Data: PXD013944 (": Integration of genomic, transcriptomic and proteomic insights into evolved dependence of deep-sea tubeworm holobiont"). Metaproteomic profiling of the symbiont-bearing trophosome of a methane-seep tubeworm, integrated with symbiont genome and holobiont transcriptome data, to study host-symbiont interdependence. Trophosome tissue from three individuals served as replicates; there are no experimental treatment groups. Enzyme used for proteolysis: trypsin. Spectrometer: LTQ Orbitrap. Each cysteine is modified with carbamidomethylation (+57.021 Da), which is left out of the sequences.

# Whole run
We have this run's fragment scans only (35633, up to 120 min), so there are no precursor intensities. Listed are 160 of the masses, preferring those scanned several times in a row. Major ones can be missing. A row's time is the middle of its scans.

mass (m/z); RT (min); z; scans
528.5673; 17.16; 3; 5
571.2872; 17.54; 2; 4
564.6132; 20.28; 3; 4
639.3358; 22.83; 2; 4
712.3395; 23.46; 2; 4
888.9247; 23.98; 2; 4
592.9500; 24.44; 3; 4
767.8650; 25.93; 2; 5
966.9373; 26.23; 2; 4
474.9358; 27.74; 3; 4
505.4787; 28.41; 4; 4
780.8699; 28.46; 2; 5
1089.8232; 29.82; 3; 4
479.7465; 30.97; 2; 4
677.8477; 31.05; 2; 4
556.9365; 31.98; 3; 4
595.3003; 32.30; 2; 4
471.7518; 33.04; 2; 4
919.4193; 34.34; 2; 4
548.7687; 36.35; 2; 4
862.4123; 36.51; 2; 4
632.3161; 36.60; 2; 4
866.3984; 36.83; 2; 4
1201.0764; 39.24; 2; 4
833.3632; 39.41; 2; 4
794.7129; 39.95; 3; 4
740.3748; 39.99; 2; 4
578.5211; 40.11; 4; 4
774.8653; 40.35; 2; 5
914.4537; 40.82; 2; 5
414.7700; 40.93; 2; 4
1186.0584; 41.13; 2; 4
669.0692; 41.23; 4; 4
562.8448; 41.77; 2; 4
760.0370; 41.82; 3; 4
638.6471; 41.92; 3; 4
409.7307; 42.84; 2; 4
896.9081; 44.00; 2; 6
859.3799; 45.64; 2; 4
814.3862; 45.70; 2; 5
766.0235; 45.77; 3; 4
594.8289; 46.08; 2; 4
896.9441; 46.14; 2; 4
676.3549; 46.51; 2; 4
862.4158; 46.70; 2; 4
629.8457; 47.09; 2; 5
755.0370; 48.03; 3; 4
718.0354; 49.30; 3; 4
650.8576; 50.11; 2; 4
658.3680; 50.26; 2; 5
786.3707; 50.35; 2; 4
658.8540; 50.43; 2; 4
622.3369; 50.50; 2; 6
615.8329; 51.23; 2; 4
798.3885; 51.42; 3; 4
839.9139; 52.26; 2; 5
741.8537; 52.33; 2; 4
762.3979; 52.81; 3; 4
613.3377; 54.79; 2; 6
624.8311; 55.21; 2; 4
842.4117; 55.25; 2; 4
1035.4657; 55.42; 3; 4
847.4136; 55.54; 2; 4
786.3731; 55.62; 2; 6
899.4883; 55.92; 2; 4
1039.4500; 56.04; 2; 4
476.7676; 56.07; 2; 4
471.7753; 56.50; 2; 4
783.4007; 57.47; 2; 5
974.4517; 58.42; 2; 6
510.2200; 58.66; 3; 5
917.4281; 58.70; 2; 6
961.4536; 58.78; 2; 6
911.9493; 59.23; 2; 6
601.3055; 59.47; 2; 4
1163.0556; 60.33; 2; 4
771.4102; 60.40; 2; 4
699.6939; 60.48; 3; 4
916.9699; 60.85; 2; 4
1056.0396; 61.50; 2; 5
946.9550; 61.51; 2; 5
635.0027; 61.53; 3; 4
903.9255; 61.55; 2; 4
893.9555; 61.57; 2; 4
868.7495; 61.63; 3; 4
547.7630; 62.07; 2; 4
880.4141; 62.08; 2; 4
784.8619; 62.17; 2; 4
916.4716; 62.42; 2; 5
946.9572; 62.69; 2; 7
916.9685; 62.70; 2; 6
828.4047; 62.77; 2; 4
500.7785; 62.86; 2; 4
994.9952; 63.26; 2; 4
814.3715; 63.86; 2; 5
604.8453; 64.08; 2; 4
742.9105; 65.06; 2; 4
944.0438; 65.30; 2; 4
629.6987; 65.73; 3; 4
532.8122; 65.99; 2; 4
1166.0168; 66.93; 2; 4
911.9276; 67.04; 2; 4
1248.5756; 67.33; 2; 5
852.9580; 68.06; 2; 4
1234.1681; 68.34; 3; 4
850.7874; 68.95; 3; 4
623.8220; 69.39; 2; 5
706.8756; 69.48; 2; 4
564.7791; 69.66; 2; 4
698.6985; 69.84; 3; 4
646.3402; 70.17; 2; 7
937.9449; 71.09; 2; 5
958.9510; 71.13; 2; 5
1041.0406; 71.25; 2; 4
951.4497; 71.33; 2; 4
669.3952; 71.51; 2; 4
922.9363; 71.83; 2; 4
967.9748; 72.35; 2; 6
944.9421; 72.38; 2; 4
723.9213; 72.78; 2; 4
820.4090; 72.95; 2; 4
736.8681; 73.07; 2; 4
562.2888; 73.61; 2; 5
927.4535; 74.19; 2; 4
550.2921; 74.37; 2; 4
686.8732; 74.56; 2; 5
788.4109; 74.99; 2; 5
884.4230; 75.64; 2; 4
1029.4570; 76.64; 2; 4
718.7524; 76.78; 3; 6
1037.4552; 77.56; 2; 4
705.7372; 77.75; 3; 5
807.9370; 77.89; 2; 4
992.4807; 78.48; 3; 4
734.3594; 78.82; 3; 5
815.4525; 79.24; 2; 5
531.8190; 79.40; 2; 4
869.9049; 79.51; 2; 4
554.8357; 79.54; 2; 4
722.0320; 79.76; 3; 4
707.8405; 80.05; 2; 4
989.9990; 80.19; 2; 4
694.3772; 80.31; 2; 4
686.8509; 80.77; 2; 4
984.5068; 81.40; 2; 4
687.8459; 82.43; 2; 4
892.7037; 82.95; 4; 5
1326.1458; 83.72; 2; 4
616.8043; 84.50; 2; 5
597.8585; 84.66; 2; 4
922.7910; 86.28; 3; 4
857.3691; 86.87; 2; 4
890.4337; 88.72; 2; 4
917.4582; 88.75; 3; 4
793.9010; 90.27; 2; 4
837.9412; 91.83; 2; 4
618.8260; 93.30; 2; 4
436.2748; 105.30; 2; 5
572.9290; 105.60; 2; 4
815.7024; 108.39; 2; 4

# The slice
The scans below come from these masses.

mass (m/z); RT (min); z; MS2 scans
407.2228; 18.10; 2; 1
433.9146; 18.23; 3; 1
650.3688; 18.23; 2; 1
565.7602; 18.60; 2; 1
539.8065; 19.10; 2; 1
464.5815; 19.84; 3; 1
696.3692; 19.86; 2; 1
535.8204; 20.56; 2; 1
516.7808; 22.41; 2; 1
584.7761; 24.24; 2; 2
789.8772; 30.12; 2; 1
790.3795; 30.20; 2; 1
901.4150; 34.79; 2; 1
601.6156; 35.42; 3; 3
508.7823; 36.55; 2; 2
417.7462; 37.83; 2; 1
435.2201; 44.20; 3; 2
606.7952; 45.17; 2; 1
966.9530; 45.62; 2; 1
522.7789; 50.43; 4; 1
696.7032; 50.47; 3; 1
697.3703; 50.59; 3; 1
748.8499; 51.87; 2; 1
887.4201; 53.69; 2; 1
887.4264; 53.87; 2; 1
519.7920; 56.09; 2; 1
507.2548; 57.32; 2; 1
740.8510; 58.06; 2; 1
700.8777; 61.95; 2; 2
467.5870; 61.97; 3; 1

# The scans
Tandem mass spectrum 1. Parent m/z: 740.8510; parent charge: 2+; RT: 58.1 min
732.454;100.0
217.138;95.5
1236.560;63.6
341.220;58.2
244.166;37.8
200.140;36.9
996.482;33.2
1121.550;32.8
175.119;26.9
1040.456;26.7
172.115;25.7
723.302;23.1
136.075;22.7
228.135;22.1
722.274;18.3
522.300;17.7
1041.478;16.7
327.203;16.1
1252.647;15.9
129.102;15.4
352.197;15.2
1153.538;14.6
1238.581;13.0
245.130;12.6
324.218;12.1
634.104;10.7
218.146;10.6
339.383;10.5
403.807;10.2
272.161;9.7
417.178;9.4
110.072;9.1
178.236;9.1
Candidate peptides:
* MIDGGCDPLYIAR | 99%
Peak assignments: 136.08 = immonium Y; 175.12 = y1; 217.14 = a2; 245.13 = b2; 417.18 = b4; 522.30 = y4; 1121.55 = y10; 1236.56 = y11

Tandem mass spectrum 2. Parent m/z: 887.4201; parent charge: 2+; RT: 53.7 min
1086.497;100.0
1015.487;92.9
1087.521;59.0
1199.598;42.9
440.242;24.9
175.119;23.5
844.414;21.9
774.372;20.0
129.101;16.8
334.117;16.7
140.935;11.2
Candidate peptides:
* AAVSDMLAGNAFGEAGHR | 90%
Peak assignments: 175.12 = y1; 440.24 = y4; 844.41 = y8; 1015.49 = y10; 1086.50 = y11; 1199.60 = y12

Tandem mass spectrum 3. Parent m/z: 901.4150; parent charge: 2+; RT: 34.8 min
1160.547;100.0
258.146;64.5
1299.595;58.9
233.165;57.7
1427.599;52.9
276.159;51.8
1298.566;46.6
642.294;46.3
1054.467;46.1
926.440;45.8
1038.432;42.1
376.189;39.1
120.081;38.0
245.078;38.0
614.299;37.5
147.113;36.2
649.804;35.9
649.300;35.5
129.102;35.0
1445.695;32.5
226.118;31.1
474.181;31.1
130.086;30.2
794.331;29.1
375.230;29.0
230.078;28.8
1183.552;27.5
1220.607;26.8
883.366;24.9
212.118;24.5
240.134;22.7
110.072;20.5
Candidate peptides:
* FLDEHGNLQEDEVEK | 99%
Peak assignments: 110.07 = immonium H; 120.08 = immonium F; 129.10 = y1-H2O; 130.09 = y1-NH3; 147.11 = y1; 233.17 = a2; 245.08 = int(DE); 258.15 = y2-H2O; 276.16 = y2; 375.23 = y3; 376.19 = b3; 614.30 = a5; 642.29 = b5; 649.30 = y11²⁺; 649.80 = y11²⁺ M+1; 926.44 = b8; 1160.55 = y10; 1183.55 = b10; 1298.57 = b11; 1427.60 = b12

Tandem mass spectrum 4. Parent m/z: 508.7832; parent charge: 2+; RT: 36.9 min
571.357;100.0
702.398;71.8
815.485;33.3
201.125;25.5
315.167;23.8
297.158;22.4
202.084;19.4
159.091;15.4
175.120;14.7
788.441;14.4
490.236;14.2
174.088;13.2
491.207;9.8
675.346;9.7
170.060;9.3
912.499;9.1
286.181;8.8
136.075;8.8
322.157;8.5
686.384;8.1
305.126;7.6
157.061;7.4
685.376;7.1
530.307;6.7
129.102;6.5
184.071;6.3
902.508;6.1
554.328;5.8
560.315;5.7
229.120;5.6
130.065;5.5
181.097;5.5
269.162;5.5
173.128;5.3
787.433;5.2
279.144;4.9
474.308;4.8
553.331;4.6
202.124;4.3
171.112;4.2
Candidate peptides:
* NSIMPTVVR | 99%
Peak assignments: 173.13 = int(SI-CO); 174.09 = a2; 175.12 = y1; 184.07 = b2-H2O; 201.13 = int(SI); 202.08 = b2; 286.18 = y5²⁺; 297.16 = b3-H2O; 315.17 = b3; 474.31 = y4; 554.33 = y5-NH3; 571.36 = y5; 685.38 = y6-NH3; 702.40 = y6; 815.49 = y7; 902.51 = y8

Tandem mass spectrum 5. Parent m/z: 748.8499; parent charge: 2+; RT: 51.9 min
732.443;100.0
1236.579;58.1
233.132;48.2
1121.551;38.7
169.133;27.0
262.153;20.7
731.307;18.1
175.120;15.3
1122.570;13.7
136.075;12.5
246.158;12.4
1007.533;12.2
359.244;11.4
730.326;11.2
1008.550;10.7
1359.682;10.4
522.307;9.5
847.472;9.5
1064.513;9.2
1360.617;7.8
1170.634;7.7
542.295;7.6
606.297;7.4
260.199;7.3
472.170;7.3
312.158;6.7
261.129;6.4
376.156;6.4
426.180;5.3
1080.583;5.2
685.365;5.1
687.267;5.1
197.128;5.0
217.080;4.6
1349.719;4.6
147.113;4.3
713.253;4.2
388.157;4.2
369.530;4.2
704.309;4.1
Against scan 1, this peptide measures about 16.00 Da heavier. Recurring here: scan 1's y1, y4, y10 and y11. Shifted by that mass: scan 1's b2 to 261.13.
Candidate peptides:
* M[Oxidation]IDGGCDPLYIAR | 99%
Peak assignments: 136.08 = immonium Y; 175.12 = y1; 197.13 = b2-CH4SO; 233.13 = a2; 246.16 = y2; 261.13 = b2; 312.16 = b3-CH4SO; 359.24 = y3; 376.16 = b3; 522.31 = y4; 732.44 = y6; 847.47 = y7; 1064.51 = y9; 1121.55 = y10; 1236.58 = y11

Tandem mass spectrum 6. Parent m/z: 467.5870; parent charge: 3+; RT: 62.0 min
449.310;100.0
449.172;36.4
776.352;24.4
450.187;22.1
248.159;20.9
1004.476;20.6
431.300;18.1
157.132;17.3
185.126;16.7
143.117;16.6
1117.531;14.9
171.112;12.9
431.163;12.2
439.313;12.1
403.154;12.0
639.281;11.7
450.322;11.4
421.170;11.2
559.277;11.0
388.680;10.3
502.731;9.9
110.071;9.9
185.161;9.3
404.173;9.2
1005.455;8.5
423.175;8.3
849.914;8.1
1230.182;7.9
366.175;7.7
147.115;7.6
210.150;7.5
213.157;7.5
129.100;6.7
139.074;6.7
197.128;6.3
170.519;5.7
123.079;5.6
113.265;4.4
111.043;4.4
Candidate peptides:
* IAVIDLHDFETK | 99%
Peak assignments: 110.07 = immonium H; 129.10 = y1-H2O; 147.12 = y1; 157.13 = a2; 185.13 = b2; 248.16 = y2; 366.18 = int(DLH); 388.68 = y6²⁺; 502.73 = y8²⁺; 559.28 = y9²⁺; 776.35 = y6; 1004.48 = y8; 1117.53 = y9

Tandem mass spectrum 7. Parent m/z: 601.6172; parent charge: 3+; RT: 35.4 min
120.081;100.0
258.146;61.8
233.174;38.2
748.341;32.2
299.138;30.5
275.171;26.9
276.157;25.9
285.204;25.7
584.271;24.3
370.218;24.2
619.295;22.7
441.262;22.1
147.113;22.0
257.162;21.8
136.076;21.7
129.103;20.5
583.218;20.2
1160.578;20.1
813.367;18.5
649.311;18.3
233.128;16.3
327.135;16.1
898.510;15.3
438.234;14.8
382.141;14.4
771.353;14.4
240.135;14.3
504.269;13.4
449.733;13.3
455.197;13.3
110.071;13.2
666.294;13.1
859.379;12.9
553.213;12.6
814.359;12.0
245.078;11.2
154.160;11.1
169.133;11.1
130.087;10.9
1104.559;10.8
Candidate peptides:
* FLDEHGNLQEDEVEK as its M+1 isotope | 99%
Peak assignments: 110.07 = immonium H; 120.08 = immonium F; 129.10 = y1-H2O; 130.09 = y1-NH3; 147.11 = y1; 245.08 = int(DE); 258.15 = y2-H2O; 276.16 = y2; 382.14 = int(DEH); 504.27 = y4; 619.30 = y5; 649.31 = y11²⁺; 748.34 = y6; 771.35 = y13²⁺; 813.37 = b7; 859.38 = y7-NH3

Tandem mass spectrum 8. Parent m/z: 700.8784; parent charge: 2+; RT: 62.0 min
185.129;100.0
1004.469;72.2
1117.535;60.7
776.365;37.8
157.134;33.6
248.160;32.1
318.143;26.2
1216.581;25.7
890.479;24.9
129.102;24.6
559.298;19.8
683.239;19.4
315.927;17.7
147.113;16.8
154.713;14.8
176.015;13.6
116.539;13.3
The same neutral mass as scan 6, in a different charge state and at about the same time. Recurring here: scan 6's b2, y1, y2, y6, y8 and y9.
Candidate peptides:
* IAVIDLHDFETK | 99%
Peak assignments: 129.10 = y1-H2O; 147.11 = y1; 157.13 = a2; 185.13 = b2; 248.16 = y2; 776.37 = y6; 1004.47 = y8; 1117.54 = y9

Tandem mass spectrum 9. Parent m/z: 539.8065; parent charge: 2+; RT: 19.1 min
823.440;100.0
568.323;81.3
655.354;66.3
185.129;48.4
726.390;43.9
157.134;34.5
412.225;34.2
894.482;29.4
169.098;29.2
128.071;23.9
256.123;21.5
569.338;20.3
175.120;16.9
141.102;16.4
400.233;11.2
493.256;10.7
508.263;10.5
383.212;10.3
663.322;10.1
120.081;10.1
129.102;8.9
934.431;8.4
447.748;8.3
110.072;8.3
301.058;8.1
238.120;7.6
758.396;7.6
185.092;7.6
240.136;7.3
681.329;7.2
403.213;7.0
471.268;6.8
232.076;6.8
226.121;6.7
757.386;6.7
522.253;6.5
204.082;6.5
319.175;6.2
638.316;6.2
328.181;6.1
Candidate peptides:
* AIAPASPAPQR | 99%
Peak assignments: 141.10 = int(AP-CO); 157.13 = a2; 169.10 = int(AP); 175.12 = y1; 185.09 = int(SP); 185.13 = b2; 226.12 = int(PQ); 240.14 = int(APA); 319.18 = y6-H2O²⁺; 328.18 = y6²⁺; 400.23 = y3; 412.23 = y8²⁺; 447.75 = y9²⁺; 471.27 = y4; 568.32 = y5; 655.35 = y6; 726.39 = y7; 823.44 = y8; 894.48 = y9

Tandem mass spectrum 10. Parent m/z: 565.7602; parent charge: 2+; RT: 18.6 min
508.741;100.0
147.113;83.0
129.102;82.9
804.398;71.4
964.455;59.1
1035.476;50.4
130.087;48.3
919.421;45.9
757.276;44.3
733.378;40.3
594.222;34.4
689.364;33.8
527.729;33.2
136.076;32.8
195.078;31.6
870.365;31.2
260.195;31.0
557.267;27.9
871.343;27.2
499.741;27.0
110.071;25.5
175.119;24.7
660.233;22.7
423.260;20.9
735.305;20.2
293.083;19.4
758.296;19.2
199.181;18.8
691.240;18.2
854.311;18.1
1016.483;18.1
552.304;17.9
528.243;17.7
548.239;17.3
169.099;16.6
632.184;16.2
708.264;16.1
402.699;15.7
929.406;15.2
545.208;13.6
Candidate peptides:
* NPDDHEYLK | 99%
Peak assignments: 110.07 = immonium H; 129.10 = y1-H2O; 130.09 = y1-NH3; 136.08 = immonium Y; 147.11 = y1; 195.08 = b2-NH3; 260.20 = y2; 402.70 = y6²⁺; 423.26 = y3; 499.74 = y8-H2O²⁺; 508.74 = y8²⁺; 552.30 = y4; 594.22 = int(PDDHE); 689.36 = y5; 691.24 = b6-NH3; 708.26 = b6; 804.40 = y6; 854.31 = b7-NH3; 919.42 = y7; 1016.48 = y8

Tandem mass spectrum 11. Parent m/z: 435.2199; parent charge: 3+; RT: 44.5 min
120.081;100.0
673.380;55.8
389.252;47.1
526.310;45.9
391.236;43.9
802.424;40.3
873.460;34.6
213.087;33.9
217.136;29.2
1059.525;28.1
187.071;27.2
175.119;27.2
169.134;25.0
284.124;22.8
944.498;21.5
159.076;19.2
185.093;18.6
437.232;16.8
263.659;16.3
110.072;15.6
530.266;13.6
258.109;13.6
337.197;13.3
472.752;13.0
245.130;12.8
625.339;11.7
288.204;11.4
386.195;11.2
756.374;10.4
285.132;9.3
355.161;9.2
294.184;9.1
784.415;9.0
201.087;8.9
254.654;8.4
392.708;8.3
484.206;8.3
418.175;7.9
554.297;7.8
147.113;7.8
Candidate peptides:
* FPDAAEFHTIR | 99%
Peak assignments: 110.07 = immonium H; 120.08 = immonium F; 159.08 = int(DA-CO); 175.12 = y1; 185.09 = int(PD-CO); 187.07 = int(DA); 201.09 = int(AE); 213.09 = int(PD); 217.14 = a2; 245.13 = b2; 254.65 = y4-H2O²⁺; 258.11 = int(DAA); 263.66 = y4²⁺; 284.12 = int(PDA); 288.20 = y2; 337.20 = y5²⁺; 355.16 = int(PDAA); 386.20 = y10³⁺; 389.25 = y3; 392.71 = y6-H2O²⁺; 437.23 = y7²⁺; 472.75 = y8²⁺; 484.21 = int(PDAAE); 526.31 = y4; 530.27 = y9²⁺; 673.38 = y5; 784.42 = y6-H2O; 802.42 = y6; 873.46 = y7; 944.50 = y8; 1059.53 = y9

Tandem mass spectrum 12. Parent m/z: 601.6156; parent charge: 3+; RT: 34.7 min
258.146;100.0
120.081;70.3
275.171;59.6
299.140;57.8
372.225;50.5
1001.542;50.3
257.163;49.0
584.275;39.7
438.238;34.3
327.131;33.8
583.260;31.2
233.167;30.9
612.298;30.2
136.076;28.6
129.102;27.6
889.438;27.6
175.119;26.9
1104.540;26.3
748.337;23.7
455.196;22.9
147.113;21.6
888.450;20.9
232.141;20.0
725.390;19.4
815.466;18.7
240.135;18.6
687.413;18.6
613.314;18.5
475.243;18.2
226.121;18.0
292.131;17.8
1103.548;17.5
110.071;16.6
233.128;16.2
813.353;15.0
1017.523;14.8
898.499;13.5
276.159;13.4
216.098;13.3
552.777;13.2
Candidate peptides:
* FLDEHGNLQEDEVEK as its M+1 isotope | 80%
Peak assignments: 110.07 = immonium H; 120.08 = immonium F; 129.10 = y1-H2O; 147.11 = y1; 233.17 = a2; 258.15 = y2-H2O; 276.16 = y2; 583.26 = b10-H2O²⁺; 748.34 = y6; 813.35 = b7

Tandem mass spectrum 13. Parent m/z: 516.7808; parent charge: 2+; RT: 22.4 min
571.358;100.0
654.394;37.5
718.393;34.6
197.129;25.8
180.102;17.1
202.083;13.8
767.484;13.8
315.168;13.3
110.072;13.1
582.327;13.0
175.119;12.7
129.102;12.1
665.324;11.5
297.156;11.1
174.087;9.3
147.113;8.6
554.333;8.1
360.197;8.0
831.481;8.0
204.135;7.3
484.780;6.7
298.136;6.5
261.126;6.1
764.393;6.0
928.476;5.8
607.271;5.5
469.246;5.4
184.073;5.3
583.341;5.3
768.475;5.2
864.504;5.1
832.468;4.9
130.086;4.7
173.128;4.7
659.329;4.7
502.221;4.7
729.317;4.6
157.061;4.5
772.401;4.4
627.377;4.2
Relative to scan 4, this peptide measures about 16.00 Da heavier. Recurring here: that scan's b2, b3, y1 and y5. Shifted by that mass: that scan's y6 to 718.39, y7 to 831.48.
Candidate peptides:
* NSIM[Oxidation]PTVVR | 99%
Peak assignments: 174.09 = a2; 175.12 = y1; 184.07 = b2-H2O; 202.08 = b2; 261.13 = int(IM[Oxidation]); 297.16 = b3-H2O; 315.17 = b3; 484.78 = precursor-CH4SO²⁺; 554.33 = y5-NH3; 571.36 = y5; 654.39 = y6-CH4SO; 718.39 = y6; 767.48 = y7-CH4SO; 831.48 = y7

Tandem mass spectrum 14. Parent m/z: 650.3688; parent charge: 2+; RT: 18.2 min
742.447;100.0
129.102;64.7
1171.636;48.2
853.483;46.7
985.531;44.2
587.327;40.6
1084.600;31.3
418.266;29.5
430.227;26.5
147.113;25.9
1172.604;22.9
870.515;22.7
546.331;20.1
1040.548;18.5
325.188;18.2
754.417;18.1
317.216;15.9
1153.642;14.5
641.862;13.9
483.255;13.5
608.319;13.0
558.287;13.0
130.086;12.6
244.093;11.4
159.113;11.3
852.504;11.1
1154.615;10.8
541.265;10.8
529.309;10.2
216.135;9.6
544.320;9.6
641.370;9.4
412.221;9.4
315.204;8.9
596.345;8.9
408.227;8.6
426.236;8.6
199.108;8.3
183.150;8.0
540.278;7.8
Candidate peptides:
* KSVDQPVQTGIK | 99%
Peak assignments: 129.10 = y1-H2O; 130.09 = y1-NH3; 147.11 = y1; 199.11 = b2-NH3; 216.14 = b2; 244.09 = int(DQ); 315.20 = b3; 317.22 = y3; 325.19 = int(QPV); 412.22 = b4-H2O; 418.27 = y4; 426.24 = int(PVQT); 430.23 = b4; 483.26 = b9-H2O²⁺; 540.28 = b5-H2O; 541.27 = b5-NH3; 546.33 = y5; 558.29 = b5; 596.35 = int(PVQTGI); 641.37 = precursor-H2O²⁺; 641.86 = precursor-NH3²⁺; 742.45 = y7; 754.42 = b7; 852.50 = y8-H2O; 853.48 = y8-NH3; 870.52 = y8; 985.53 = y9; 1040.55 = b10; 1084.60 = y10; 1153.64 = b11; 1154.62 = y11-NH3; 1171.64 = y11

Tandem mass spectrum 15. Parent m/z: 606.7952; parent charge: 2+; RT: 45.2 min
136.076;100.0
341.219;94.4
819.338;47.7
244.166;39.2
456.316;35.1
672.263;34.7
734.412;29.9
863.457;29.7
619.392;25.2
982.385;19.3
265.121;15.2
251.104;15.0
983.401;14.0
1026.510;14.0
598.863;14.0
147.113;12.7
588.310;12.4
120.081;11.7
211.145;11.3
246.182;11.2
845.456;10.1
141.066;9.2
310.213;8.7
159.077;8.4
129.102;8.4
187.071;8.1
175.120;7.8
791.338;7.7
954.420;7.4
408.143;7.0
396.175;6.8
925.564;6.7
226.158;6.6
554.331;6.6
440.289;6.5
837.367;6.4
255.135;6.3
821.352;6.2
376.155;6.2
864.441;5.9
Candidate peptides:
* ADYEDYPLVK | 99%
Peak assignments: 129.10 = y1-H2O; 136.08 = immonium Y; 147.11 = y1; 159.08 = a2; 187.07 = b2; 246.18 = y2; 310.21 = int(PLV); 408.14 = int(DYE); 456.32 = y4; 619.39 = y5; 734.41 = y6; 845.46 = y7-H2O; 863.46 = y7; 1026.51 = y8

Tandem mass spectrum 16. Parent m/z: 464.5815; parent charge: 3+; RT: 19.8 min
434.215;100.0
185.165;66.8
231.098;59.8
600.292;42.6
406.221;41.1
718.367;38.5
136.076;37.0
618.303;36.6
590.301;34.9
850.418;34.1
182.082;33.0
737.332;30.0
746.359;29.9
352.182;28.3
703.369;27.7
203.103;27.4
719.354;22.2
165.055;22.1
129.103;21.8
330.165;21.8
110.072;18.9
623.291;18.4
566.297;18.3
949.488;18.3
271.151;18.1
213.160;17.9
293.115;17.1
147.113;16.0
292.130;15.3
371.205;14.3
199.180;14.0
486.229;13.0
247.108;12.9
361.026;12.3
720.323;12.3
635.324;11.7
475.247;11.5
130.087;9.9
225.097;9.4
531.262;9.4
Candidate peptides:
* VLTEVLNHDSHK | 99%
Peak assignments: 110.07 = immonium H; 129.10 = y1-H2O; 130.09 = y1-NH3; 147.11 = y1; 185.17 = a2; 213.16 = b2; 330.17 = int(TEV); 371.21 = y3; 475.25 = y8²⁺; 486.23 = y4; 623.29 = y5; 737.33 = y6; 850.42 = y7; 949.49 = y8

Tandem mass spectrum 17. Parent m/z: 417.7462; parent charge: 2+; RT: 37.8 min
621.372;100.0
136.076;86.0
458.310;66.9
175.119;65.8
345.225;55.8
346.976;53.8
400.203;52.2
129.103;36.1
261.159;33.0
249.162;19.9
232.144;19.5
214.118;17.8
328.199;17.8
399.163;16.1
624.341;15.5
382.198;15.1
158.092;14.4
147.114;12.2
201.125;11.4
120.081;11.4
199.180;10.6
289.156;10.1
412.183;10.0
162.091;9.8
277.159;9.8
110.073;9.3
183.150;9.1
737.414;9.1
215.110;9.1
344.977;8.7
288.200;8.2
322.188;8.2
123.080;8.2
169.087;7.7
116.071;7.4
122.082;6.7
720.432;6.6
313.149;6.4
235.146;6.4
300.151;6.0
Candidate peptides:
* GGVYILGR | 50%
* GGVYLLGR | 50%
Peak assignments, taking the likeliest candidate: 136.08 = immonium Y; 158.09 = y1-NH3; 175.12 = y1; 214.12 = b3; 215.11 = y2-NH3; 232.14 = y2; 328.20 = y3-NH3; 345.23 = y3; 458.31 = y4; 621.37 = y5; 720.43 = y6

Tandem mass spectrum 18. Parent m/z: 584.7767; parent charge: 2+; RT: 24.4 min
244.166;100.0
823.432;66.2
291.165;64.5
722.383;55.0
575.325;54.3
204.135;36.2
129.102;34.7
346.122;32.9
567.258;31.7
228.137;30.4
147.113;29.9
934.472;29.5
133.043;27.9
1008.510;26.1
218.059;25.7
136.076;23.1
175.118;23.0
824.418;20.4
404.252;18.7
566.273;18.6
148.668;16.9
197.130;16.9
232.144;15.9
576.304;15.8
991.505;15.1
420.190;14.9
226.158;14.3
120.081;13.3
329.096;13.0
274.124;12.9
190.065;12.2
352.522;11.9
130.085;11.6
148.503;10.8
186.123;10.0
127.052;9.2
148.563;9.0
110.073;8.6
Candidate peptides:
* CGQTFGNISGK | 99%
Peak assignments: 120.08 = immonium F; 129.10 = y1-H2O; 130.09 = y1-NH3; 133.04 = a1; 147.11 = y1; 186.12 = y2-H2O; 190.07 = a2; 204.14 = y2; 218.06 = b2; 291.17 = y3; 329.10 = b3-NH3; 346.12 = b3; 404.25 = y4; 420.19 = int(TFGN); 722.38 = y7; 823.43 = y8; 934.47 = y9-NH3; 1008.51 = y10

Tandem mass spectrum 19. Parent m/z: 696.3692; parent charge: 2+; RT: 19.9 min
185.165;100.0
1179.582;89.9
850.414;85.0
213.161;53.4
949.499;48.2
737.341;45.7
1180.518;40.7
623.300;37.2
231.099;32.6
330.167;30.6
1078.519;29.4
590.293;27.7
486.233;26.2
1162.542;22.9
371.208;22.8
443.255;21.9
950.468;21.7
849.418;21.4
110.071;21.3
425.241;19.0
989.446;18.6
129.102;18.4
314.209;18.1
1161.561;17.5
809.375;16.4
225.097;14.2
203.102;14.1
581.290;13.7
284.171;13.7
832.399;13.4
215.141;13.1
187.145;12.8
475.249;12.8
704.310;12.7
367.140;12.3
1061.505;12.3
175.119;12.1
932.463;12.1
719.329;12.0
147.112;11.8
The same neutral mass as scan 16, at another charge and at about the same time. Shared peaks include that scan's y1, y3, y4, y5, y6, y7, y8 and y8²⁺.
Candidate peptides:
* VLTEVLNHDSHK | 99%
Peak assignments: 110.07 = immonium H; 129.10 = y1-H2O; 147.11 = y1; 185.17 = a2; 187.15 = int(LT-CO); 203.10 = int(TE-CO); 213.16 = b2; 215.14 = int(LT); 225.10 = int(SH); 231.10 = int(TE); 284.17 = y2; 314.21 = b3; 330.17 = int(TEV); 367.14 = int(NHD); 371.21 = y3; 425.24 = b4-H2O; 443.26 = b4; 475.25 = y8²⁺; 486.23 = y4; 581.29 = y10-H2O²⁺; 590.29 = y10²⁺; 623.30 = y5; 719.33 = y6-H2O; 737.34 = y6; 832.40 = y7-H2O; 850.41 = y7; 932.46 = y8-NH3; 949.50 = y8; 1061.51 = y9-NH3; 1078.52 = y9; 1161.56 = y10-H2O; 1162.54 = y10-NH3; 1179.58 = y10

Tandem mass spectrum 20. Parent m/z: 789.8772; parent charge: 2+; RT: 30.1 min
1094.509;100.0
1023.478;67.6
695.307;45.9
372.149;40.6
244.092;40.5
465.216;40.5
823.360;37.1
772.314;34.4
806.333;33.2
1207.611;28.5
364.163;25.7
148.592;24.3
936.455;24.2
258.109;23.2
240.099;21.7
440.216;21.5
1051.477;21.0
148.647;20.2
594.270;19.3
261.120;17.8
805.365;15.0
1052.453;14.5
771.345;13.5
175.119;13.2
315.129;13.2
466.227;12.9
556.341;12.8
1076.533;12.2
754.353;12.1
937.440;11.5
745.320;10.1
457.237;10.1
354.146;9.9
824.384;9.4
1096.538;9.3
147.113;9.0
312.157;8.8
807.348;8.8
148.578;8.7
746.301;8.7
Candidate peptides:
* GGEQIASIQTETGCK | 99%
Peak assignments: 147.11 = y1; 240.10 = int(EQ-H2O); 244.09 = b3; 258.11 = int(EQ); 315.13 = int(GEQ); 354.15 = b4-H2O; 364.16 = y3; 372.15 = b4; 465.22 = y4; 695.31 = y6; 805.37 = y7-H2O; 806.33 = y7-NH3; 823.36 = y7; 936.46 = y8; 1023.48 = y9; 1094.51 = y10; 1096.54 = b11-H2O; 1207.61 = y11

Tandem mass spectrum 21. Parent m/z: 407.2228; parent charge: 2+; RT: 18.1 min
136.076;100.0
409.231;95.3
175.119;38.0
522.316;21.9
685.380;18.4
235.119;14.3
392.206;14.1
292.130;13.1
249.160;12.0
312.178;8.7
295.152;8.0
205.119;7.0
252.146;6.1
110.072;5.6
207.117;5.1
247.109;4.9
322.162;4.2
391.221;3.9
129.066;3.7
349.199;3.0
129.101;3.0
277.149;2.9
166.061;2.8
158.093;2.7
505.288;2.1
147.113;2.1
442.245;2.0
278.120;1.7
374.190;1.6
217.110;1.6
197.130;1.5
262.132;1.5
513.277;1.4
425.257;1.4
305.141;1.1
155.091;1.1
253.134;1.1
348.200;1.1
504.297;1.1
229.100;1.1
Candidate peptides:
* GAYLPHR | 99%
Peak assignments: 110.07 = immonium H; 129.07 = b2; 136.08 = immonium Y; 158.09 = y1-NH3; 175.12 = y1; 235.12 = int(PH); 292.13 = b3; 295.15 = y2-NH3; 312.18 = y2; 391.22 = y3-H2O; 392.21 = y3-NH3; 409.23 = y3; 505.29 = y4-NH3; 522.32 = y4; 685.38 = y5

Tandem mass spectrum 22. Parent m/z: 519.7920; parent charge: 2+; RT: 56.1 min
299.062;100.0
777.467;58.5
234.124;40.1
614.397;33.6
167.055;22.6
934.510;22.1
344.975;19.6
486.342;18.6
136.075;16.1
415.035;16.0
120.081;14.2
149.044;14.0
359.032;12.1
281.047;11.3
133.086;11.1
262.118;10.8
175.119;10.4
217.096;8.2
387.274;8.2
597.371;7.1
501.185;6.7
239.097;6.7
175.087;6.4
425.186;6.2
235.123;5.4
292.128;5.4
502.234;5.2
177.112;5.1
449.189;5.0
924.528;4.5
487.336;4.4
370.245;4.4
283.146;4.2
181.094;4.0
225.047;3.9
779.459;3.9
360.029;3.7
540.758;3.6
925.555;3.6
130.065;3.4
Candidate peptides:
* NFYQVLVR | 99%
Peak assignments: 120.08 = immonium F; 136.08 = immonium Y; 175.12 = y1; 234.12 = a2; 262.12 = b2; 292.13 = int(YQ); 370.25 = y3-NH3; 387.27 = y3; 425.19 = b3; 486.34 = y4; 597.37 = y5-NH3; 614.40 = y5; 777.47 = y6; 924.53 = y7

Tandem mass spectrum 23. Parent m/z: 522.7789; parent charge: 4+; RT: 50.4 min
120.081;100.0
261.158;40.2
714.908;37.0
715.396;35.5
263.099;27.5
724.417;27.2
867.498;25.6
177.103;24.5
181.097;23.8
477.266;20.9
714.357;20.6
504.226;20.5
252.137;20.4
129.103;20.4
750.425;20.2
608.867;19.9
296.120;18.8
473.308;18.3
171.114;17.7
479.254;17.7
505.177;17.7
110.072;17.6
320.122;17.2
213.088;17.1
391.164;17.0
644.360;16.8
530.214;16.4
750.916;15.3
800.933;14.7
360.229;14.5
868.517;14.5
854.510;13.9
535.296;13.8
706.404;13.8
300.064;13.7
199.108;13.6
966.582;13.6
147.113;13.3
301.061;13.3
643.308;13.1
Candidate peptides:
* AGFDPTAPDLHVGHTVLVNK | 99%
Peak assignments: 110.07 = immonium H; 120.08 = immonium F; 129.10 = y1-H2O; 147.11 = y1; 171.11 = int(PT-CO); 181.10 = int(PT-H2O); 199.11 = int(PT); 213.09 = int(DP); 261.16 = y2; 360.23 = y3; 391.16 = b4; 473.31 = y4; 608.87 = y11²⁺; 714.91 = y13²⁺; 750.43 = y14²⁺; 867.50 = y8; 966.58 = y9

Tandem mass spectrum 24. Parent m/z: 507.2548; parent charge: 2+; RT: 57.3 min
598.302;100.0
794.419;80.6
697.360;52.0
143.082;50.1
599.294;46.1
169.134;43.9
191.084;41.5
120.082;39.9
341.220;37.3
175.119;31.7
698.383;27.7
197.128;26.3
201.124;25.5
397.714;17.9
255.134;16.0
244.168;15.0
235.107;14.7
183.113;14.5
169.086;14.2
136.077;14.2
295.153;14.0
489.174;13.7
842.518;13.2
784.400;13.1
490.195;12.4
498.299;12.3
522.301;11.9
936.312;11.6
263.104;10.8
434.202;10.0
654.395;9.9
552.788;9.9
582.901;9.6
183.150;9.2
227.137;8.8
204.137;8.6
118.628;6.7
Candidate peptides:
* SMPVFFER as its M+1 isotope | 98%
Peak assignments: 120.08 = immonium F; 169.13 = int(PV-CO); 175.12 = y1; 191.08 = a2; 197.13 = int(PV); 397.71 = y6²⁺; 434.20 = y3-NH3; 598.30 = y4; 794.42 = y6

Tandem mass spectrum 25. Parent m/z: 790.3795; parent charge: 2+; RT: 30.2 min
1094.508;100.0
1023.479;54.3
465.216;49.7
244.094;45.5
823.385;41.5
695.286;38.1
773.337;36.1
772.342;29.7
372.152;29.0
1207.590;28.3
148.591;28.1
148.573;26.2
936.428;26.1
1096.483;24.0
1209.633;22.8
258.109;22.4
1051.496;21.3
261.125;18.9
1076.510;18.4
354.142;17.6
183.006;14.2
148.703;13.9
Candidate peptides:
* GGEQIASIQTETGCK as its M+1 isotope | 90%
Peak assignments: 244.09 = b3; 258.11 = int(EQ); 354.14 = b4-H2O; 372.15 = b4; 465.22 = y4; 936.43 = y8; 1023.48 = y9; 1076.51 = y10-H2O; 1094.51 = y10; 1207.59 = y11

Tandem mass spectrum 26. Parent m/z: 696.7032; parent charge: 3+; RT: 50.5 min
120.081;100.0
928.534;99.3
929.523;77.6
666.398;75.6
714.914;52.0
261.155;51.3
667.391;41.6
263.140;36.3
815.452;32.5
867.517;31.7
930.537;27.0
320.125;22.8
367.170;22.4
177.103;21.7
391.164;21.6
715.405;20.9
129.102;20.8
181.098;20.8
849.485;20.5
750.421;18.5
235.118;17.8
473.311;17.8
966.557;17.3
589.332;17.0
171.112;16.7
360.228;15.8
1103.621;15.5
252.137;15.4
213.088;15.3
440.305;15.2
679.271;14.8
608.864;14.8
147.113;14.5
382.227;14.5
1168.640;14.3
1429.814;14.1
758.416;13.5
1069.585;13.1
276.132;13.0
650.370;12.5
Same neutral mass as scan 23, at another charge and at about the same time. Recurring here: that scan's y1, y2, y3, y4, y8, y11²⁺, y13²⁺ and y14²⁺.
Candidate peptides:
* AGFDPTAPDLHVGHTVLVNK | 99%
Peak assignments: 120.08 = immonium F; 129.10 = y1-H2O; 147.11 = y1; 261.16 = y2; 276.13 = b3; 320.13 = int(GFD); 360.23 = y3; 391.16 = b4; 473.31 = y4; 608.86 = y11²⁺; 714.91 = y13²⁺; 750.42 = y14²⁺; 849.49 = y16²⁺; 867.52 = y8; 966.56 = y9; 1103.62 = y10

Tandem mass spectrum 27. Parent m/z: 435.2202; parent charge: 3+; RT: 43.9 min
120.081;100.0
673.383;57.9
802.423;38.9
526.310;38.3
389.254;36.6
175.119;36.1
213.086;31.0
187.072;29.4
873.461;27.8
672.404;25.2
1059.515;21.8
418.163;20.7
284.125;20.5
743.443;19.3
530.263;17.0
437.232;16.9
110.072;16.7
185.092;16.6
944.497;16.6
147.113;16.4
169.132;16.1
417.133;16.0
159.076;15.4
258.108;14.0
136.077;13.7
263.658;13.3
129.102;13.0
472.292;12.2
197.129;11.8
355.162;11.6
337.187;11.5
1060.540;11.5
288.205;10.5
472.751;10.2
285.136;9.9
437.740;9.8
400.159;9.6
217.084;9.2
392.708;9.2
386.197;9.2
Same precursor as scan 11. Recurring here: scan 11's y6, y7, y7²⁺, y8, y8²⁺, y9, y9²⁺ and y10³⁺.
Candidate peptides:
* FPDAAEFHTIR | 99%
Peak assignments: 110.07 = immonium H; 120.08 = immonium F; 159.08 = int(DA-CO); 175.12 = y1; 185.09 = int(PD-CO); 187.07 = int(DA); 213.09 = int(PD); 258.11 = int(DAA); 263.66 = y4²⁺; 284.13 = int(PDA); 285.14 = int(FH); 288.21 = y2; 337.19 = y5²⁺; 355.16 = int(PDAA); 386.20 = y10³⁺; 389.25 = y3; 392.71 = y6-H2O²⁺; 437.23 = y7²⁺; 472.75 = y8²⁺; 526.31 = y4; 530.26 = y9²⁺; 673.38 = y5; 802.42 = y6; 873.46 = y7; 944.50 = y8; 1059.52 = y9

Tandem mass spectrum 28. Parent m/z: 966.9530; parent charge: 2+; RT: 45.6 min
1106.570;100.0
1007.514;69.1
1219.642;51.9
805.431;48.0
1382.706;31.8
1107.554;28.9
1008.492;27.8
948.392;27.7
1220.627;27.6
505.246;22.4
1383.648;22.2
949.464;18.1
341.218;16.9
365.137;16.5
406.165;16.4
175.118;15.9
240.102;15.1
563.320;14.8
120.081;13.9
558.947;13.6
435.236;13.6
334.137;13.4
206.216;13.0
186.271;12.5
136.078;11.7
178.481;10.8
Candidate peptides:
* GEFGCYIVSDGANKPYR | 99%
Peak assignments: 120.08 = immonium F; 136.08 = immonium Y; 175.12 = y1; 334.14 = b3; 435.24 = y3; 563.32 = y4; 805.43 = y7; 1106.57 = y10; 1219.64 = y11; 1382.71 = y12

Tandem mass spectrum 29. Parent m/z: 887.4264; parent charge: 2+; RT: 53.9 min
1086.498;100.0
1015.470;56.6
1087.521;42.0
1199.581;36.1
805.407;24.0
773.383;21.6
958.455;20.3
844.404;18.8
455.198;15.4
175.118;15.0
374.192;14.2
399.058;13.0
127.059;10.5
Same precursor as scan 2 and at about the same time. Recurring here: scan 2's y1, y8, y10, y11 and y12.
Candidate peptides:
* AAVSDMLAGNAFGEAGHR | 90%
Peak assignments: 175.12 = y1; 773.38 = y7; 844.40 = y8; 958.46 = y9; 1015.47 = y10; 1086.50 = y11; 1199.58 = y12

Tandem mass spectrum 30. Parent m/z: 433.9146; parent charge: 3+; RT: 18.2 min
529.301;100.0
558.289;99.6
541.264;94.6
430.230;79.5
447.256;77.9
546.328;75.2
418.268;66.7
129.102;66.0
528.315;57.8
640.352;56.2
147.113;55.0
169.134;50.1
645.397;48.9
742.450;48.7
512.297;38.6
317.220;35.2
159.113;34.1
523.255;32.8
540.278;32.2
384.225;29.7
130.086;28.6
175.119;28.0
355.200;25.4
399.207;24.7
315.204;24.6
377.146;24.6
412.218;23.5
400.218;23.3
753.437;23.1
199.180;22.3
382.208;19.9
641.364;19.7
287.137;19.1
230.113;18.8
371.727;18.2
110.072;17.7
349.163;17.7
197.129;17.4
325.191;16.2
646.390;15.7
The same neutral mass as scan 14, in a different charge state and at about the same time. Recurring here: that scan's b3, b4, b5, y1, y3, y4, y5 and y7.
Candidate peptides:
* KSVDQPVQTGIK | 99%
Peak assignments: 129.10 = y1-H2O; 130.09 = y1-NH3; 147.11 = y1; 159.11 = y3²⁺; 169.13 = int(PV-CO); 197.13 = int(PV); 230.11 = int(QT); 287.14 = int(QTG); 315.20 = b3; 317.22 = y3; 325.19 = int(QPV); 371.73 = y7²⁺; 400.22 = int(QTGI); 412.22 = b4-H2O; 418.27 = y4; 430.23 = b4; 528.32 = y5-H2O; 529.30 = y5-NH3; 540.28 = b5-H2O; 541.26 = b5-NH3; 546.33 = y5; 558.29 = b5; 645.40 = y6; 742.45 = y7

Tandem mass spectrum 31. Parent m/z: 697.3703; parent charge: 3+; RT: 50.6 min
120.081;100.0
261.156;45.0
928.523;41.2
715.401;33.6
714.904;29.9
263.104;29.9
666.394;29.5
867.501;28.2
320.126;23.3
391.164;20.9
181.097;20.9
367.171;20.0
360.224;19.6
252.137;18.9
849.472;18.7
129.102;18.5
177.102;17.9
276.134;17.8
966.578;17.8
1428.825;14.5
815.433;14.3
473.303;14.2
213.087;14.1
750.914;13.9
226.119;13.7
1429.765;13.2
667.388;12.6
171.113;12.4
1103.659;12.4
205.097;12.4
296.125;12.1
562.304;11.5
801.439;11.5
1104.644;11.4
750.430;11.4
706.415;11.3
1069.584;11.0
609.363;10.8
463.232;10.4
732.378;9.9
Candidate peptides:
* AGFDPTAPDLHVGHTVLVNK as its M+2 isotope | 90%
Peak assignments: 120.08 = immonium F; 129.10 = y1-H2O; 261.16 = y2; 276.13 = b3; 320.13 = int(GFD); 360.22 = y3; 391.16 = b4; 463.23 = int(PDLH); 473.30 = y4; 714.90 = y13²⁺; 715.40 = y13²⁺ M+1; 750.43 = y14²⁺; 849.47 = y16²⁺; 867.50 = y8; 966.58 = y9

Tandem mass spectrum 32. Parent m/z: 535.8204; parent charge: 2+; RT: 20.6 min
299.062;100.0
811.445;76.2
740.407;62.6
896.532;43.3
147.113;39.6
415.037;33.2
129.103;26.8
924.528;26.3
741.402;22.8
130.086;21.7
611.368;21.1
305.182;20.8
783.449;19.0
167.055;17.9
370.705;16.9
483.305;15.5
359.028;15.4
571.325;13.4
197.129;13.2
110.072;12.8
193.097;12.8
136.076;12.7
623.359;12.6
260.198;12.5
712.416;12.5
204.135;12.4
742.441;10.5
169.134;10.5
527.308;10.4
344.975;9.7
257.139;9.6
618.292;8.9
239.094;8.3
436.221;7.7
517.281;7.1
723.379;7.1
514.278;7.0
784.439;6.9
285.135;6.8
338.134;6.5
Candidate peptides:
* RVNIQEAIK | 85%
Peak assignments: 129.10 = y1-H2O; 130.09 = y1-NH3; 147.11 = y1; 260.20 = y2; 370.71 = b6²⁺; 483.31 = b4; 527.31 = precursor-NH3²⁺; 611.37 = b5; 712.42 = a6; 723.38 = b6-NH3; 740.41 = b6; 783.45 = a7; 811.45 = b7; 896.53 = a8; 924.53 = b8

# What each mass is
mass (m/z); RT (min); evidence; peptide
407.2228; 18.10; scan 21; GAYLPHR
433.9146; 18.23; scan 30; KSVDQPVQTGIK
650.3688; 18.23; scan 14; KSVDQPVQTGIK
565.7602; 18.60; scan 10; NPDDHEYLK
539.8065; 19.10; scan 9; AIAPASPAPQR
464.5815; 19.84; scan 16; VLTEVLNHDSHK
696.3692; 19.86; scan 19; VLTEVLNHDSHK
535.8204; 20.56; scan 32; RVNIQEAIK
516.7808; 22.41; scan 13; NSIM[Oxidation]PTVVR
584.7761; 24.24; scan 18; CGQTFGNISGK
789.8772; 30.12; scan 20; GGEQIASIQTETGCK
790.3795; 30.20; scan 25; GGEQIASIQTETGCK as its M+1 isotope
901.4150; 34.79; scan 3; FLDEHGNLQEDEVEK
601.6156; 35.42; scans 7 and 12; FLDEHGNLQEDEVEK as its M+1 isotope
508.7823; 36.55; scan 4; NSIMPTVVR
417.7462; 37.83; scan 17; GGVYILGR (I or L uncertain)
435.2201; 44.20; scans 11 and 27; FPDAAEFHTIR
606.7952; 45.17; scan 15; ADYEDYPLVK
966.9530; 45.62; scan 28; GEFGCYIVSDGANKPYR
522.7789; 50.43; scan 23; AGFDPTAPDLHVGHTVLVNK
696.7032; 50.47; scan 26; AGFDPTAPDLHVGHTVLVNK
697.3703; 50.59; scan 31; AGFDPTAPDLHVGHTVLVNK as its M+2 isotope
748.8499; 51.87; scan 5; M[Oxidation]IDGGCDPLYIAR
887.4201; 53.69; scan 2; AAVSDMLAGNAFGEAGHR
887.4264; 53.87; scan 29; AAVSDMLAGNAFGEAGHR
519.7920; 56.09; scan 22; NFYQVLVR
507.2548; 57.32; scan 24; SMPVFFER as its M+1 isotope
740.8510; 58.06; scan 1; MIDGGCDPLYIAR
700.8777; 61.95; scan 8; IAVIDLHDFETK
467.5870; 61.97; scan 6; IAVIDLHDFETK